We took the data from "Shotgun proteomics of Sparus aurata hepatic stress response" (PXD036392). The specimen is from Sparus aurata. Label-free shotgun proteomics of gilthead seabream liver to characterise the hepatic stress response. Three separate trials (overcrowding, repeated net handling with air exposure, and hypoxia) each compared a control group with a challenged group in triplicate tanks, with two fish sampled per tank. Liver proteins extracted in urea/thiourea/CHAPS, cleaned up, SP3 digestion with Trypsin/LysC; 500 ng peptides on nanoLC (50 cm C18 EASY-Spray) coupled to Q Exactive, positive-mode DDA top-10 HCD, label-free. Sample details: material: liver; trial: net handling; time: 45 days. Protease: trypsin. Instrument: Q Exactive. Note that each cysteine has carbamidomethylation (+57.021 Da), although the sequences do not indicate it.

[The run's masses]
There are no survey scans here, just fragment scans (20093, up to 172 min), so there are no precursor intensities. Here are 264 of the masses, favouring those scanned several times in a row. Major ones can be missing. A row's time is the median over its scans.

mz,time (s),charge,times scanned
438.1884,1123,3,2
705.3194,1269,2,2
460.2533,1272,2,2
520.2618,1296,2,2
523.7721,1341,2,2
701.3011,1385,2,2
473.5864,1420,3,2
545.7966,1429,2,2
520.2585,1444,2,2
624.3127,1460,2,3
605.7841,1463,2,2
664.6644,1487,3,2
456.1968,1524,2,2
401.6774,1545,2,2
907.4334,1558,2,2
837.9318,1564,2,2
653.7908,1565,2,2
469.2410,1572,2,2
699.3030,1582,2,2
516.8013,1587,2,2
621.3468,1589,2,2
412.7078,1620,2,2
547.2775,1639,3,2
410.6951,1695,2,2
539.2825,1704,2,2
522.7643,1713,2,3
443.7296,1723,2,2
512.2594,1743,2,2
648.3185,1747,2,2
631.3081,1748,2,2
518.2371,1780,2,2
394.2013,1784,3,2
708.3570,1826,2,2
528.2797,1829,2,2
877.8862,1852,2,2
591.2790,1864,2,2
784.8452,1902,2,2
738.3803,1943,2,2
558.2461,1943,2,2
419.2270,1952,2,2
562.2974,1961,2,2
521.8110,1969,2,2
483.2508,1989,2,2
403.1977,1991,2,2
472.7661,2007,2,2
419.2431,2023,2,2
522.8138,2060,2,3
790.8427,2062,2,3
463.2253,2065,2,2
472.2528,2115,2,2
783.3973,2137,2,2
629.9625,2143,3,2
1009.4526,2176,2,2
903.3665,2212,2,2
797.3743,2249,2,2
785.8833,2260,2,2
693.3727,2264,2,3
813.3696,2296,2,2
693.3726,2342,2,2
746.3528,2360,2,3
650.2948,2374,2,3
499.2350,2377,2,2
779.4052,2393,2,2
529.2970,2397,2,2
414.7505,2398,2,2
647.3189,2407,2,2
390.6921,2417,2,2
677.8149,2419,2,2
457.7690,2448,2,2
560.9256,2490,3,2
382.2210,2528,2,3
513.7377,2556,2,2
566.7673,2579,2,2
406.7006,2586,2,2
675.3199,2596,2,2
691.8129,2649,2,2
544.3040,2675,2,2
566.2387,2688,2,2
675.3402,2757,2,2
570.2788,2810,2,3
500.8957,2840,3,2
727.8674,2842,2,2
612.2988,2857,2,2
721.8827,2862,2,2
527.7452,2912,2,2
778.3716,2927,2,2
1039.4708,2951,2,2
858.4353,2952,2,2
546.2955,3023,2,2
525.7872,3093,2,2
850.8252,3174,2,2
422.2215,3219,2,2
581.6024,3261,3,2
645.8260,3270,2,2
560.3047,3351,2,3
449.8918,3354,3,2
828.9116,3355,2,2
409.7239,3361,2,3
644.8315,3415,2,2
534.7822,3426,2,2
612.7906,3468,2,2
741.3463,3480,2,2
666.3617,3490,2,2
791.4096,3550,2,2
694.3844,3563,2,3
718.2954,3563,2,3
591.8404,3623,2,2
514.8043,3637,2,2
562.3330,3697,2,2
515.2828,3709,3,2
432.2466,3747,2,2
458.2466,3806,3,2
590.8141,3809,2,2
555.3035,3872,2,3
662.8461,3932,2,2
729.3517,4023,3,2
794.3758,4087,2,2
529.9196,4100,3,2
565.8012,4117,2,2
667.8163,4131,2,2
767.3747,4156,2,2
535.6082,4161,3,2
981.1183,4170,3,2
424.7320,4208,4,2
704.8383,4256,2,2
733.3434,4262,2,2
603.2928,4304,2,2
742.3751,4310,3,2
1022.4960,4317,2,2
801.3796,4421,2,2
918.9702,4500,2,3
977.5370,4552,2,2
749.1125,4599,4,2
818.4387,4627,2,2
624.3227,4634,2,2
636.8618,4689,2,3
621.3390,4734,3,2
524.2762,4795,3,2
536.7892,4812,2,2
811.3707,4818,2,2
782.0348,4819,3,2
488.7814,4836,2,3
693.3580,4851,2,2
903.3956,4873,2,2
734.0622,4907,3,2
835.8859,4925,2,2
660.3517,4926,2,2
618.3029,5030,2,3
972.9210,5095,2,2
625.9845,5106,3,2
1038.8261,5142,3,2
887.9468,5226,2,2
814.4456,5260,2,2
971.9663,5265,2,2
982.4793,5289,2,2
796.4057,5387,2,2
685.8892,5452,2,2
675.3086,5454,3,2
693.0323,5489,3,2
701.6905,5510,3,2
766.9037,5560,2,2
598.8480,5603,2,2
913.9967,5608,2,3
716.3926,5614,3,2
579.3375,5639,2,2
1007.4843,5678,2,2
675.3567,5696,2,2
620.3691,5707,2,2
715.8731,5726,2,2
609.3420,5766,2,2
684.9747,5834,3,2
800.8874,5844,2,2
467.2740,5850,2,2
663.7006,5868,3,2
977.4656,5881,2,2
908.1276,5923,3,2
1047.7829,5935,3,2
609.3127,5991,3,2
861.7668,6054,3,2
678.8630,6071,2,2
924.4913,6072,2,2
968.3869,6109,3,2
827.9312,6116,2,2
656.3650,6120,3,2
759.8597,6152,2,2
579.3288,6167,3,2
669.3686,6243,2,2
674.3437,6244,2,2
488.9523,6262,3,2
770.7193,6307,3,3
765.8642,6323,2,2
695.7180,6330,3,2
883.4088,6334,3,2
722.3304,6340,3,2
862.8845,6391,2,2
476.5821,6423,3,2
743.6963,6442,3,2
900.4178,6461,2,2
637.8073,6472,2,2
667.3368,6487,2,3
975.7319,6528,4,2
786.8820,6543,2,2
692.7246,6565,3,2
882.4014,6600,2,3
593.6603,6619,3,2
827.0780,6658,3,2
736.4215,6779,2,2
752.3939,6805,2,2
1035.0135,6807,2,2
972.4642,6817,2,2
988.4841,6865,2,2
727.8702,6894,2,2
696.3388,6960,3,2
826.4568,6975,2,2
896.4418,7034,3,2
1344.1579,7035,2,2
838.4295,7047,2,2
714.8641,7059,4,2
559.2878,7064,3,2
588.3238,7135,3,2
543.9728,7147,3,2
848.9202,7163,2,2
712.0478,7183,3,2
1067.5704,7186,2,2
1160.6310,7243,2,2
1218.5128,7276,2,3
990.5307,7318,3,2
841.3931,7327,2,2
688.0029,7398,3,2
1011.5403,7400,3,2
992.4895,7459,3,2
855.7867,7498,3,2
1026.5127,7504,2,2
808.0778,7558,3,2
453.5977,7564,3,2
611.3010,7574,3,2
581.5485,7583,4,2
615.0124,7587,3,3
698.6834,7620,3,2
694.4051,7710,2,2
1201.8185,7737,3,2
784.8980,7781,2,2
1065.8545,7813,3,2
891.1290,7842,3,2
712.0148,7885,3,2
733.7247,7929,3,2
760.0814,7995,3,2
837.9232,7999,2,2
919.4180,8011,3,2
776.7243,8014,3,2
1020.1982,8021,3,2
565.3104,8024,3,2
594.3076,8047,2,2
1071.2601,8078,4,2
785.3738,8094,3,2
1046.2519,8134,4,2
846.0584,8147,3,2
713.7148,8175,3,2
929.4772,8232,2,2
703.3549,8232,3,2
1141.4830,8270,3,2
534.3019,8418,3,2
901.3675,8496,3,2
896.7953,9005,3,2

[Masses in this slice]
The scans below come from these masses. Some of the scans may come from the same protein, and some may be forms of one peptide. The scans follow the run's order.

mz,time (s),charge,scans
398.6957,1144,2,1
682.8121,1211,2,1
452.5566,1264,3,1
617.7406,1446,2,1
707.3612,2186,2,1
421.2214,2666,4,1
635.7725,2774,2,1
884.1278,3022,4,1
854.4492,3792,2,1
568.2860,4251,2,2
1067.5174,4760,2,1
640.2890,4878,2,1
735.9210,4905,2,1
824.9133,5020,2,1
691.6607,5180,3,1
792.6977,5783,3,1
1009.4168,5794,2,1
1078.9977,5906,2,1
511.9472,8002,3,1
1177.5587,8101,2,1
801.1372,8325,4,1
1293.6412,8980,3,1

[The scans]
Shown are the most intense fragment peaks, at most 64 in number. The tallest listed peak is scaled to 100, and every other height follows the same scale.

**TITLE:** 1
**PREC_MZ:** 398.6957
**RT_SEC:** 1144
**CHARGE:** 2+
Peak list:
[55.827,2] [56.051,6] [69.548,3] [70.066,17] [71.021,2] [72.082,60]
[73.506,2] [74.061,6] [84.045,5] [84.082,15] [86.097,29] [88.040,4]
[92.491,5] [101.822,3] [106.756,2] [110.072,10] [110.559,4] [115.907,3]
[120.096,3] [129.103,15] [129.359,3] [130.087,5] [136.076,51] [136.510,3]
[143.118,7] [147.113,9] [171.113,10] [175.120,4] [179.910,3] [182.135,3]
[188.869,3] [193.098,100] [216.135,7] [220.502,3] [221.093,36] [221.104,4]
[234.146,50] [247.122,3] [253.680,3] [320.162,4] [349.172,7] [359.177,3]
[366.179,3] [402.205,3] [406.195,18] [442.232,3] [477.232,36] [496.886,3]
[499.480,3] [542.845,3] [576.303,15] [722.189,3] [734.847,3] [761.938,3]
Peaks accounted for:
147.11  y1 +K
234.15  y2 +S
349.17  y3 +D
406.20  y4 +G
477.23  y5 +A
576.30  y6 +V
221.09  b2 +GY
320.16  b3 +V
129.10  y1-H2O
130.09  y1-NH3
216.14  y2-H2O
193.10  a2
143.12  VA-CO internal
171.11  VA internal
72.08  Imm-V
84.08  Imm-K-NH3
88.04  Imm-D
136.08  Imm-Y
Candidate: GYVAGDSK [0.99]
From: Elongation factor 1-alpha (LOC115578802, A0A671YVJ2)

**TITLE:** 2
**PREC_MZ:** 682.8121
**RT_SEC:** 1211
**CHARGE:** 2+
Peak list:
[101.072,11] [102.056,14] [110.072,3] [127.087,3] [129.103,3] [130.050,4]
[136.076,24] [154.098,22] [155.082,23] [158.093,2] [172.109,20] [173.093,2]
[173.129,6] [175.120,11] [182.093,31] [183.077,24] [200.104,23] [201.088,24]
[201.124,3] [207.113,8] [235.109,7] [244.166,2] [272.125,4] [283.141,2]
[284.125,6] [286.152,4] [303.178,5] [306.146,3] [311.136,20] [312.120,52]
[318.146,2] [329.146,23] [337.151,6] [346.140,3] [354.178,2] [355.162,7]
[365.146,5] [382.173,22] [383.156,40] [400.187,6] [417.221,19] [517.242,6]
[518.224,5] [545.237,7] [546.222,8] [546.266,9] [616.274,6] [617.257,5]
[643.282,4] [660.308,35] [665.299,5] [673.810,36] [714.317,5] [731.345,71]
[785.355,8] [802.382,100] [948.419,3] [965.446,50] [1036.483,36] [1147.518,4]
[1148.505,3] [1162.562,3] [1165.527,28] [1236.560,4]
Peaks accounted for:
175.12  y1 +R
303.18  y2 +Q
417.22  y3 +N
546.27  y4 +E
660.31  y5 +N
731.35  y6 +A
802.38  y7 +A
965.45  y8 +Y
1036.48  y9 +A
1165.53  y10 +E
1236.56  y11 +A
200.10  b2 +QA
329.15  b3 +E
400.19  b4 +A
158.09  y1-NH3
286.15  y2-NH3
643.28  y5-NH3
714.32  y6-NH3
785.36  y7-NH3
1147.52  y10-H2O
1148.51  y10-NH3
182.09  b2-H2O
183.08  b2-NH3
311.14  b3-H2O
312.12  b3-NH3
382.17  b4-H2O
383.16  b4-NH3
545.24  b5-H2O
546.22  b5-NH3
616.27  b6-H2O
617.26  b6-NH3
101.07  a1
172.11  a2
673.81  precursor-H2O(2+)
173.09  AE-CO internal
201.09  AE internal
207.11  AY-CO internal
235.11  AY internal
272.13  AEA internal
306.15  AYA internal
102.06  Imm-E
136.08  Imm-Y
Candidate: QAEAYAANENQR [0.99]
From: Dipeptidyl peptidase 3 (DPP3, A0A671VN76)

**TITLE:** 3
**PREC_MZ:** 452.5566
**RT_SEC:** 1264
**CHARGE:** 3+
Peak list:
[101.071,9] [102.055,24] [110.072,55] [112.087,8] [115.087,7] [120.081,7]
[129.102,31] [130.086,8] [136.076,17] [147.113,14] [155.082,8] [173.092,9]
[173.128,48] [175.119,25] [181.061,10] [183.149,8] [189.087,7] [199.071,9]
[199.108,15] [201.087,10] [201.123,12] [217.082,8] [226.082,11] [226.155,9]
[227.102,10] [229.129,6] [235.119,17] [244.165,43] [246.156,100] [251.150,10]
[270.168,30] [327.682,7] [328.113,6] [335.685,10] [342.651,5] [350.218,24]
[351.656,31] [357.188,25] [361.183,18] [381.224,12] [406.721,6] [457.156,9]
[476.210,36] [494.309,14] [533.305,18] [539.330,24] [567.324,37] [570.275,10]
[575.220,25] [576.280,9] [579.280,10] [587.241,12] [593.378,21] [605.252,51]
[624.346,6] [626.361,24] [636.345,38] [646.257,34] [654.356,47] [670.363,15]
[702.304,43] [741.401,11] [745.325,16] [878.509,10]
Peaks accounted for:
175.12  y1 +R
246.16  y2 +A
361.18  y3 +D
476.21  y4 +D
605.25  y5 +E
702.30  y6 +P
351.66  y6(2+)
201.09  b2 +AE
357.19  b3 +R
567.32  b5 +PL
654.36  b6 +S
327.68  b6(2+)
229.13  y2-NH3
587.24  y5-H2O
342.65  y6-H2O(2+)
636.35  b6-H2O
173.09  a2
539.33  a5
626.36  a6
173.13  LS-CO internal
199.11  PE-CO internal
201.12  LS internal
227.10  PE internal
457.16  PEDD internal
102.06  Imm-E
112.09  Imm-R-NH3
Candidate: AERPLSPEDDAR [0.99]
From: Nuclear prelamin A recognition factor-like protein (CIAO3, A0A671YFW0)

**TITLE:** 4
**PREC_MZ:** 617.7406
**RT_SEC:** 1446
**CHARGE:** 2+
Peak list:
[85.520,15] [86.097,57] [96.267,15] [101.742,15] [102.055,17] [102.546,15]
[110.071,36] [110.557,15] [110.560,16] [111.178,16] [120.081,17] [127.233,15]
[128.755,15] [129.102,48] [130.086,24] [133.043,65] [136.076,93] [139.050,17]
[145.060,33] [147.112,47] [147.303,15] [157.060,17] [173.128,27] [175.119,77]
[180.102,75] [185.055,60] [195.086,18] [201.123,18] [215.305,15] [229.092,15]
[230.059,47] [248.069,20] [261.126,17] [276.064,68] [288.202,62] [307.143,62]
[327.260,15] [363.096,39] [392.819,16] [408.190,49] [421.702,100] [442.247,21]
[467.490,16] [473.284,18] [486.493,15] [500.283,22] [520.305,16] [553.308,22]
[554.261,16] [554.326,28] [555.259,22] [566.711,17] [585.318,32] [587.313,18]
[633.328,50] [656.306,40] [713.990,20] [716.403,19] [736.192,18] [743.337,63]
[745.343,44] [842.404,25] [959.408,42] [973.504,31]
Peaks accounted for:
147.11  y1 +K
307.14  y2 +C
408.19  y3 +T
555.26  y4 +F
656.31  y5 +T
743.34  y6 +S
959.41  y8 +SE
276.06  b2 +CD
363.10  b3 +S
129.10  y1-H2O
130.09  y1-NH3
133.04  a1
248.07  a2
102.06  Imm-E
120.08  Imm-F
Candidate: CDSESTFTCK [0.99]
From: Plasminogen (PLG, A0A671V3J7)

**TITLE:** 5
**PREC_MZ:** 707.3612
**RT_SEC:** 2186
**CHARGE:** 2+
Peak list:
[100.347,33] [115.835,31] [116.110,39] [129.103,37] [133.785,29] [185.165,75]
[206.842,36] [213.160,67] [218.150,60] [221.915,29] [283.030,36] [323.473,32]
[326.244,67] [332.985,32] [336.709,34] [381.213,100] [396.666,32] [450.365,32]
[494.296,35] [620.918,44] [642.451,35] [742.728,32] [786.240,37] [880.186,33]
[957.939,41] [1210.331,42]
Peaks accounted for:
218.15  y2 +AK
213.16  b2 +VL
129.10  y1-H2O
381.21  b4-H2O
185.17  a2
Candidate: VLGESMAGISHNAK [0.60]
From: Talin 1 (TLN1, A0A671YDV1), if the peptide is right

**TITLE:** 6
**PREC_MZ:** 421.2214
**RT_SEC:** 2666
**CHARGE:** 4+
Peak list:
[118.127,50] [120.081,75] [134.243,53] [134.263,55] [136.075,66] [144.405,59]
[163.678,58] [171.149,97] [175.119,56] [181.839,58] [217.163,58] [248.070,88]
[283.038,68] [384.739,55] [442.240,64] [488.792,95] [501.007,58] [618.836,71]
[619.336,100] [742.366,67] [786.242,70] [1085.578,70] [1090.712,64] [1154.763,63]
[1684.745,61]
Peaks accounted for:
175.12  y1 +R
384.74  y7(2+)
488.79  y9(2+) +HA
618.84  y11(2+) +ME
742.37  y13(2+) +SC
171.15  a2
619.34  y11(2+)+i
Candidate: VVSCMEHAVAAVRPR [0.90]
From: Dehydrogenase/reductase 9 (DHRS9, A0A671UUN0)

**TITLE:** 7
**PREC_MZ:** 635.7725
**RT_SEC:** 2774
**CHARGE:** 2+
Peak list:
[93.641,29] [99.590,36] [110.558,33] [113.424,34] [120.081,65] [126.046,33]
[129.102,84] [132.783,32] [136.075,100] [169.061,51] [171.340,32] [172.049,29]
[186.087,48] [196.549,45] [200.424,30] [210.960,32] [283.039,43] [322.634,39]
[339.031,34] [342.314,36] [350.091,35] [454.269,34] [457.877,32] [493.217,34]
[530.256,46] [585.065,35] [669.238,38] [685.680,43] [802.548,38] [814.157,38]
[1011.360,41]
Peaks accounted for:
530.26  y4
186.09  b2 +GQ
129.10  y1-H2O
169.06  b2-NH3
136.08  Imm-Y
Candidate: GQYDYNYGYK [0.60]
From: La ribonucleoprotein 1, translational regulator (LARP1, A0A671Y6Q2), if the peptide is right

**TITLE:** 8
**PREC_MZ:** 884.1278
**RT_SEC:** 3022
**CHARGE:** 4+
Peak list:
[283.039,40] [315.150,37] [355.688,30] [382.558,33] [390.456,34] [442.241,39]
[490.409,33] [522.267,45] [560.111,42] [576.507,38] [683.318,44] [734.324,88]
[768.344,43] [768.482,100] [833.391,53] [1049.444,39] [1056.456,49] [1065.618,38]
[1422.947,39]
Peaks accounted for:
734.32  y6
833.39  y7 +V
522.27  y9(2+) +PL
768.34  b6
442.24  y4-H2O
Candidate: VRDHEMCAGNIEGGTDSCQGDSGGPLVCNAQNK [0.60]
From: Plasminogen (PLG, A0A671V3J7), if the peptide is right

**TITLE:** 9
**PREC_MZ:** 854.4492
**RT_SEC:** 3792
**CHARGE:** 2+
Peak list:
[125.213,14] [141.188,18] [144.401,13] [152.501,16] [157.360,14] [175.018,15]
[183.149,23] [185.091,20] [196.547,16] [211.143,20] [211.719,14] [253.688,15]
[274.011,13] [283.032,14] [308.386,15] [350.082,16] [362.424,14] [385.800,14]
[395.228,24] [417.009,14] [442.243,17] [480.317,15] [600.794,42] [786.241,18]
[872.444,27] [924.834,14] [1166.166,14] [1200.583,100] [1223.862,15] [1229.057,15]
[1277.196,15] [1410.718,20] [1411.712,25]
Peaks accounted for:
872.44  y9
1200.58  y13
600.79  y13(2+)
1410.72  y15 +PL
185.09  b2 +SP
395.23  b4 +LP
1411.71  y15+i
Candidate: SPLPLPGSSPSPATTGNK [0.90]
From: La ribonucleoprotein 1, translational regulator (LARP1, A0A671Y6Q2)

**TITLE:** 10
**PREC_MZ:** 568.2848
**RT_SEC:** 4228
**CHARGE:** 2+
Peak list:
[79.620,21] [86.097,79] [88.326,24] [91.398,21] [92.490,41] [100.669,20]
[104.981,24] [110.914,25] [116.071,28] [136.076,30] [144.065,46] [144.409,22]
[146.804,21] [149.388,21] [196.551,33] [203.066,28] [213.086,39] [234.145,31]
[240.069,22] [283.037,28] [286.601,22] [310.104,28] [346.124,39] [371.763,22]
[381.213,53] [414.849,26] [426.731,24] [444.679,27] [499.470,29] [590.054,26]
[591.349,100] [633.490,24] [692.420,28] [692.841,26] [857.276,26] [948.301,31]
Peaks accounted for:
234.15  y2 +SK
381.21  y3 +F
591.35  y5 +PI
144.07  b1 +(+42.01)-T
346.12  b3 +SD
213.09  b2-H2O
116.07  a1
86.10  Imm-L/I
Candidate: (+42.01)-TSDAQPIFSK [0.99]
From: guanidinoacetate N-methyltransferase (GAMT, A0A671VCU1)

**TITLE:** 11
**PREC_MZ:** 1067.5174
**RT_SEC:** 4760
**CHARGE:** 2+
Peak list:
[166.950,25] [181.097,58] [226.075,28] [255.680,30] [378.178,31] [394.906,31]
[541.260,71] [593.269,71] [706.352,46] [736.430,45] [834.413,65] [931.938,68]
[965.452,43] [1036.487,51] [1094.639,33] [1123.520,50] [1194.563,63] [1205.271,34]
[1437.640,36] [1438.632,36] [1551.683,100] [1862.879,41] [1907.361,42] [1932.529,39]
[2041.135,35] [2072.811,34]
Peaks accounted for:
378.18  y3 +CAK
593.27  y5 +SQ
706.35  y6 +L
834.41  y7 +Q
965.45  y8 +M
1036.49  y9 +A
1123.52  y10 +S
1194.56  y11 +A
1437.64  y13 +DQ
1551.68  y14 +N
1862.88  y17 +PTI
931.94  y17(2+)
541.26  PTIND internal
1438.63  y13+i
Candidate: ATVPTINDQASAMQLSQCAK [0.99]
From: Talin 1 (TLN1, A0A671YDV1)

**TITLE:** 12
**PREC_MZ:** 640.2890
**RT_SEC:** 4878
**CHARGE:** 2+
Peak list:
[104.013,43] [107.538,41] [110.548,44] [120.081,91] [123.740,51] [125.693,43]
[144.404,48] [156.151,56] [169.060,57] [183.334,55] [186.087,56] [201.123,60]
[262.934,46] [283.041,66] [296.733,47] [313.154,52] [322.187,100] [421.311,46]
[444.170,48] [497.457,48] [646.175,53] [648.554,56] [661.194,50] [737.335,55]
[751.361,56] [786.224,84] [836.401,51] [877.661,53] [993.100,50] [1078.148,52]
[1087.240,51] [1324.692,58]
Peaks accounted for:
322.19  y2 +FR
737.34  y5 +WND
836.40  y6 +V
186.09  b2 +AN
444.17  b4 +EE
169.06  b2-NH3
120.08  Imm-F
Candidate: ANEEVWNDFR [0.90]
From: Methionine aminopeptidase 2 (METAP2, A0A671WX45)

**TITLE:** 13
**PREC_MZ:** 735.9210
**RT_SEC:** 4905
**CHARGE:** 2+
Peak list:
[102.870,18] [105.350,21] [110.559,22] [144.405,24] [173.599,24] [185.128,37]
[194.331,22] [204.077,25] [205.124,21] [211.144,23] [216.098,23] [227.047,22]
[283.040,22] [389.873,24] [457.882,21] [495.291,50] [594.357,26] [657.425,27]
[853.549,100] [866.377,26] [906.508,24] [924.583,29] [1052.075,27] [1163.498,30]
Peaks accounted for:
657.43  y6
853.55  y8 +PV
924.58  y9 +A
185.13  b2 +IA
495.29  PVNIA internal
594.36  PVNIAV internal
Candidate: IATCTAPVNIAVIK [0.90]
From: Diphosphomevalonate decarboxylase (MVD, A0A671UXD8)

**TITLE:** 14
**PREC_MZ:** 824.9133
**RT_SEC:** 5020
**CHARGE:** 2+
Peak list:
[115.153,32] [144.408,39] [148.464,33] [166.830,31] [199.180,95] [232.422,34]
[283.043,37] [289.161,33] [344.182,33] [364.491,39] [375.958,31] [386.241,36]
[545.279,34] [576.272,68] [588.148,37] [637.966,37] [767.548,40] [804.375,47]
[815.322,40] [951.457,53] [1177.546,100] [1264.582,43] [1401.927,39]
Peaks accounted for:
289.16  y2 +NR
576.27  y5 +SAE
804.38  y7 +ID
951.46  y8 +F
1177.55  y10 +PE
1264.58  y11 +S
199.18  a2
Candidate: ILGTSPEFIDSAENR [0.90]
From: Multifunctional protein CAD (CAD, A0A671UBA5)

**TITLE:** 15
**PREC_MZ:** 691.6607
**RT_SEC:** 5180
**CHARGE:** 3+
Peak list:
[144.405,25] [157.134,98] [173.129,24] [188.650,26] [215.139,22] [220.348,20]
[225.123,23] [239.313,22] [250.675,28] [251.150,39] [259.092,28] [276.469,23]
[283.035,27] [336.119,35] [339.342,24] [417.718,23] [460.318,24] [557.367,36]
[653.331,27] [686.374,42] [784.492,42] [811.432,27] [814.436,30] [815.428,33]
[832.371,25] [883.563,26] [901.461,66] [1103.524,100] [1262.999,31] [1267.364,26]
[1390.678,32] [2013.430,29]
Peaks accounted for:
686.37  y5
814.44  y7 +GA
901.46  y8 +S
1103.52  y10 +SD
1390.68  y13 +STV
157.13  a2
336.12  YDG internal
Candidate: ALYDGYSTVSDSGAHNFLR [0.90]
From: Dipeptidyl peptidase 3 (DPP3, A0A671VN76)

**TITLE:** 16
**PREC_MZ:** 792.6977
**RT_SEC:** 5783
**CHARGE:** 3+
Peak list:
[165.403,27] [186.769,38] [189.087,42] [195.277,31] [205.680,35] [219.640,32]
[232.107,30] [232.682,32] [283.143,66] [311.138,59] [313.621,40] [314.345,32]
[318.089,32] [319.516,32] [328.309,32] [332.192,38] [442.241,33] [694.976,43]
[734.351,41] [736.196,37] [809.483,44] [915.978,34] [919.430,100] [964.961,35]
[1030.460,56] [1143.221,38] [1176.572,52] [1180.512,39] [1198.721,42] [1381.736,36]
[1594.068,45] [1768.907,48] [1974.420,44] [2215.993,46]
Peaks accounted for:
332.19  y3 +NAK
734.35  y7
189.09  b2 +TS
Candidate: TSMYGRPGACYVDIAGDMVNAK [0.60]
From: 2-hydroxyacyl-CoA lyase 1 (HACL1, A0A671UPI0), if the peptide is right

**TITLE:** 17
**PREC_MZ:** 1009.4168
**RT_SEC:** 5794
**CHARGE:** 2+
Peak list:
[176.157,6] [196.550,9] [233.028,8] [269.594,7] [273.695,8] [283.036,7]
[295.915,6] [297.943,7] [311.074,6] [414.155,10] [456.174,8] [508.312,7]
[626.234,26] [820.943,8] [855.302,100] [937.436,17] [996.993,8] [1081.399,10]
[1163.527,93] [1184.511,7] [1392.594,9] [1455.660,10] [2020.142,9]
Peaks accounted for:
937.44  y7
1163.53  y9 +PE
1392.59  y11 +ND
414.16  b3 +CRN(-17.03)
626.23  b5 +PD
855.30  b7 +ND
1081.40  b9 +PE
456.17  NDPE internal
Candidate: CRN(-17.03)PDNDPEGPWCYVR [0.40]
From: Prothrombin (f2, A0A671UFW5), if the peptide is right

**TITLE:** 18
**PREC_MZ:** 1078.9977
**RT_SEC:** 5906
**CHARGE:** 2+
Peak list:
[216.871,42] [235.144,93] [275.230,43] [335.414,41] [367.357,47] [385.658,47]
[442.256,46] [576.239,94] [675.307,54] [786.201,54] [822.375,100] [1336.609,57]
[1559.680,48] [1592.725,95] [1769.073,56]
Peaks accounted for:
576.24  y5
675.31  y6 +V
822.38  y7 +F
1336.61  y12
1592.73  y16
235.14  a2
Candidate: YVSSGAGGAAAQDSLFVADHAY [0.60]
From: Fructose-bisphosphate aldolase (ALDOA, A0A671VEZ0), if the peptide is right

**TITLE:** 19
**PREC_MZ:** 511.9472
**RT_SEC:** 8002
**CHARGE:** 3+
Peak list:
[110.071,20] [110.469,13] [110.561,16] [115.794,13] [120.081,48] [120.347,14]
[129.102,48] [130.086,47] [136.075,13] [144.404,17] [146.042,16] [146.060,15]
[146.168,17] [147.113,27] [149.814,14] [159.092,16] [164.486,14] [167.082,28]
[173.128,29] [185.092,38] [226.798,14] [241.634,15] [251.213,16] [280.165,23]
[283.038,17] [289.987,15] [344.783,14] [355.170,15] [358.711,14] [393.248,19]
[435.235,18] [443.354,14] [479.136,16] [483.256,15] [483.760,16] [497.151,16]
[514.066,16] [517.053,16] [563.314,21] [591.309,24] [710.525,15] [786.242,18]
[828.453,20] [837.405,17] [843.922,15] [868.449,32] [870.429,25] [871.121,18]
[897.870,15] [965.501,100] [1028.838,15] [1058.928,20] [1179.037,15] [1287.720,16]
Peaks accounted for: nothing assigned
Candidate: unknown

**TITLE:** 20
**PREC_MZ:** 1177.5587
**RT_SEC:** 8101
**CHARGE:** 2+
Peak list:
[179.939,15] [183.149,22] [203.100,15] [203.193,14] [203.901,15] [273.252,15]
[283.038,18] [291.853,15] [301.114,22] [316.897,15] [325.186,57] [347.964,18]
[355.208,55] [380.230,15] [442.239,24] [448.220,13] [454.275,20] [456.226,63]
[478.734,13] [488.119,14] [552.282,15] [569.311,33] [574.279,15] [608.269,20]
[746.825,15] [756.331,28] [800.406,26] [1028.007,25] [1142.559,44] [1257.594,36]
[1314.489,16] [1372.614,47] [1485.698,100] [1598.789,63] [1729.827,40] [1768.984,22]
Peaks accounted for:
355.21  y3 +HAK
454.28  y4 +V
800.41  y7 +TNM
1142.56  y11
1257.59  y12 +D
1372.61  y13 +D
1485.70  y14 +L
1598.79  y15 +I
1729.83  y16 +M
301.11  b3 +DGQ
756.33  b7
608.27  b6-NH3
325.19  PLN internal
456.23  PLNM internal
569.31  PLNMI internal
Candidate: DGQPLNMILDDGGDLTNMVHAK [0.90]
From: adenosylhomocysteinase (AHCY, A0A671UQ44)

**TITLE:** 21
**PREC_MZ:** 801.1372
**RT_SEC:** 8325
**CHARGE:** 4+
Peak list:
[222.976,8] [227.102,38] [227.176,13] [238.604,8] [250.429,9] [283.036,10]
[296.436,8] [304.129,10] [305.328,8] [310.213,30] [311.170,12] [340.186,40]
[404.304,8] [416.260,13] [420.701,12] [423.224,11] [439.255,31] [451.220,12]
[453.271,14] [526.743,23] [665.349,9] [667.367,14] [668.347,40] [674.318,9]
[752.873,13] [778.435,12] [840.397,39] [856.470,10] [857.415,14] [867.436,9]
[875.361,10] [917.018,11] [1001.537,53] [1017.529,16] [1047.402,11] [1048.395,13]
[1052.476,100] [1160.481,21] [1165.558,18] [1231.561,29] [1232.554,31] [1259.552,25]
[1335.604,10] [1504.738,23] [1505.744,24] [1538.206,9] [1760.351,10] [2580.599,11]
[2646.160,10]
Peaks accounted for:
416.26  y3 +LQR
668.35  y5 +HD
840.40  y7 +GD
420.70  y7(2+)
1052.48  y9 +PD
526.74  y9(2+)
1165.56  y10 +L
1504.74  y13 +PEI
752.87  y13(2+)
1047.40  b9
1160.48  b10 +I
1259.55  b11 +V
304.13  b3-H2O
1231.56  a11
310.21  IVP internal
340.19  PEI internal
439.26  PIVE internal
453.27  PEIL internal
665.35  PIVEPE internal
1232.55  a11+i
1505.74  y13+i
Candidate: YASICQ(-17.03)M(+15.99)HGIVPIVEPEILPDGDHDLQR [0.35]
From: Fructose-bisphosphate aldolase (ALDOA, A0A671VEZ0), if the peptide is right

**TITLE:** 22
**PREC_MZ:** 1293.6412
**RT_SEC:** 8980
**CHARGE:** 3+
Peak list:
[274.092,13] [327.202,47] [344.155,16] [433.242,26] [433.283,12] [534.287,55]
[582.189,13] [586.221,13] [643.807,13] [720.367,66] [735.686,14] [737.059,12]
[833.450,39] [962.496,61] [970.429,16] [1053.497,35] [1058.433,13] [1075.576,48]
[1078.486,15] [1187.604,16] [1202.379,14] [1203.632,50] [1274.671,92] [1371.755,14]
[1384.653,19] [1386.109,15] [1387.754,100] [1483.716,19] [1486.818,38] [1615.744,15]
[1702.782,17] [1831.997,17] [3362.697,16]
Peaks accounted for:
433.24  y4
534.29  y5 +T
720.37  y6 +W
833.45  y7 +L
962.50  y8 +E
1075.58  y9 +I
1203.63  y10 +Q
1274.67  y11 +A
1387.75  y12 +L
1486.82  y13 +V
327.20  b3 +LVN
1053.50  b10
1384.65  b13 +PSF
1483.72  b14 +V
344.16  TNQ internal
Candidate: LVNLGCAMGHPSFVMSNSFTNQVLAQIELWTNTAK [0.90]
From: adenosylhomocysteinase (AHCY, A0A671UQ44)

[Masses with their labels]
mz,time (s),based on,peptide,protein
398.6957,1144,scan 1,GYVAGDSK,Elongation factor 1-alpha (A0A671YVJ2)
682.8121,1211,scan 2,QAEAYAANENQR,DPP3
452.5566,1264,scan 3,AERPLSPEDDAR,CIAO3
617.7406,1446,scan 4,CDSESTFTCK,PLG
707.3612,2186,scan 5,VLGESMAGISHNAK (uncertain),"TLN1, if the peptide is right"
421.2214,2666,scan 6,VVSCMEHAVAAVRPR,DHRS9
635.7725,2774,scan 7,GQYDYNYGYK (uncertain),"LARP1, if the peptide is right"
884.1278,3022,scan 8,VRDHEMCAGNIEGGTDSCQGDSGGPLVCNAQNK (uncertain),"PLG, if the peptide is right"
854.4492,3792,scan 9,SPLPLPGSSPSPATTGNK,LARP1
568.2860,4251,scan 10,(+42.01)-TSDAQPIFSK,GAMT
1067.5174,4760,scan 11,ATVPTINDQASAMQLSQCAK,TLN1
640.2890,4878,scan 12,ANEEVWNDFR,METAP2
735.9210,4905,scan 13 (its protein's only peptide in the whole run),IATCTAPVNIAVIK,MVD (rests on one peptide)
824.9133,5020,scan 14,ILGTSPEFIDSAENR,CAD
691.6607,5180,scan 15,ALYDGYSTVSDSGAHNFLR,DPP3
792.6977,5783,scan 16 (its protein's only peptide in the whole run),TSMYGRPGACYVDIAGDMVNAK (uncertain),"HACL1, if the peptide is right (rests on one peptide)"
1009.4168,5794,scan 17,CRN(-17.03)PDNDPEGPWCYVR (only a guess),"Prothrombin (A0A671UFW5), if the peptide is right"
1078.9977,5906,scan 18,YVSSGAGGAAAQDSLFVADHAY (uncertain),"ALDOA, if the peptide is right"
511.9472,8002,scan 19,no label,-
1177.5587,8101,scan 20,DGQPLNMILDDGGDLTNMVHAK,AHCY
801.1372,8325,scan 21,YASICQ(-17.03)M(+15.99)HGIVPIVEPEILPDGDHDLQR (only a guess),"ALDOA, if the peptide is right"
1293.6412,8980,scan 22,LVNLGCAMGHPSFVMSNSFTNQVLAQIELWTNTAK,AHCY

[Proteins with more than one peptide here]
- Scans 2 and 15: 2 peptides of Dipeptidyl peptidase 3 (DPP3, A0A671VN76). These scans cover residues 237-248 and 611-629 of its 699 residues.
- Scans 20 and 22: 2 peptides of adenosylhomocysteinase (AHCY, A0A671UQ44). These scans cover residues 122-143 and 345-379 of its 433 residues.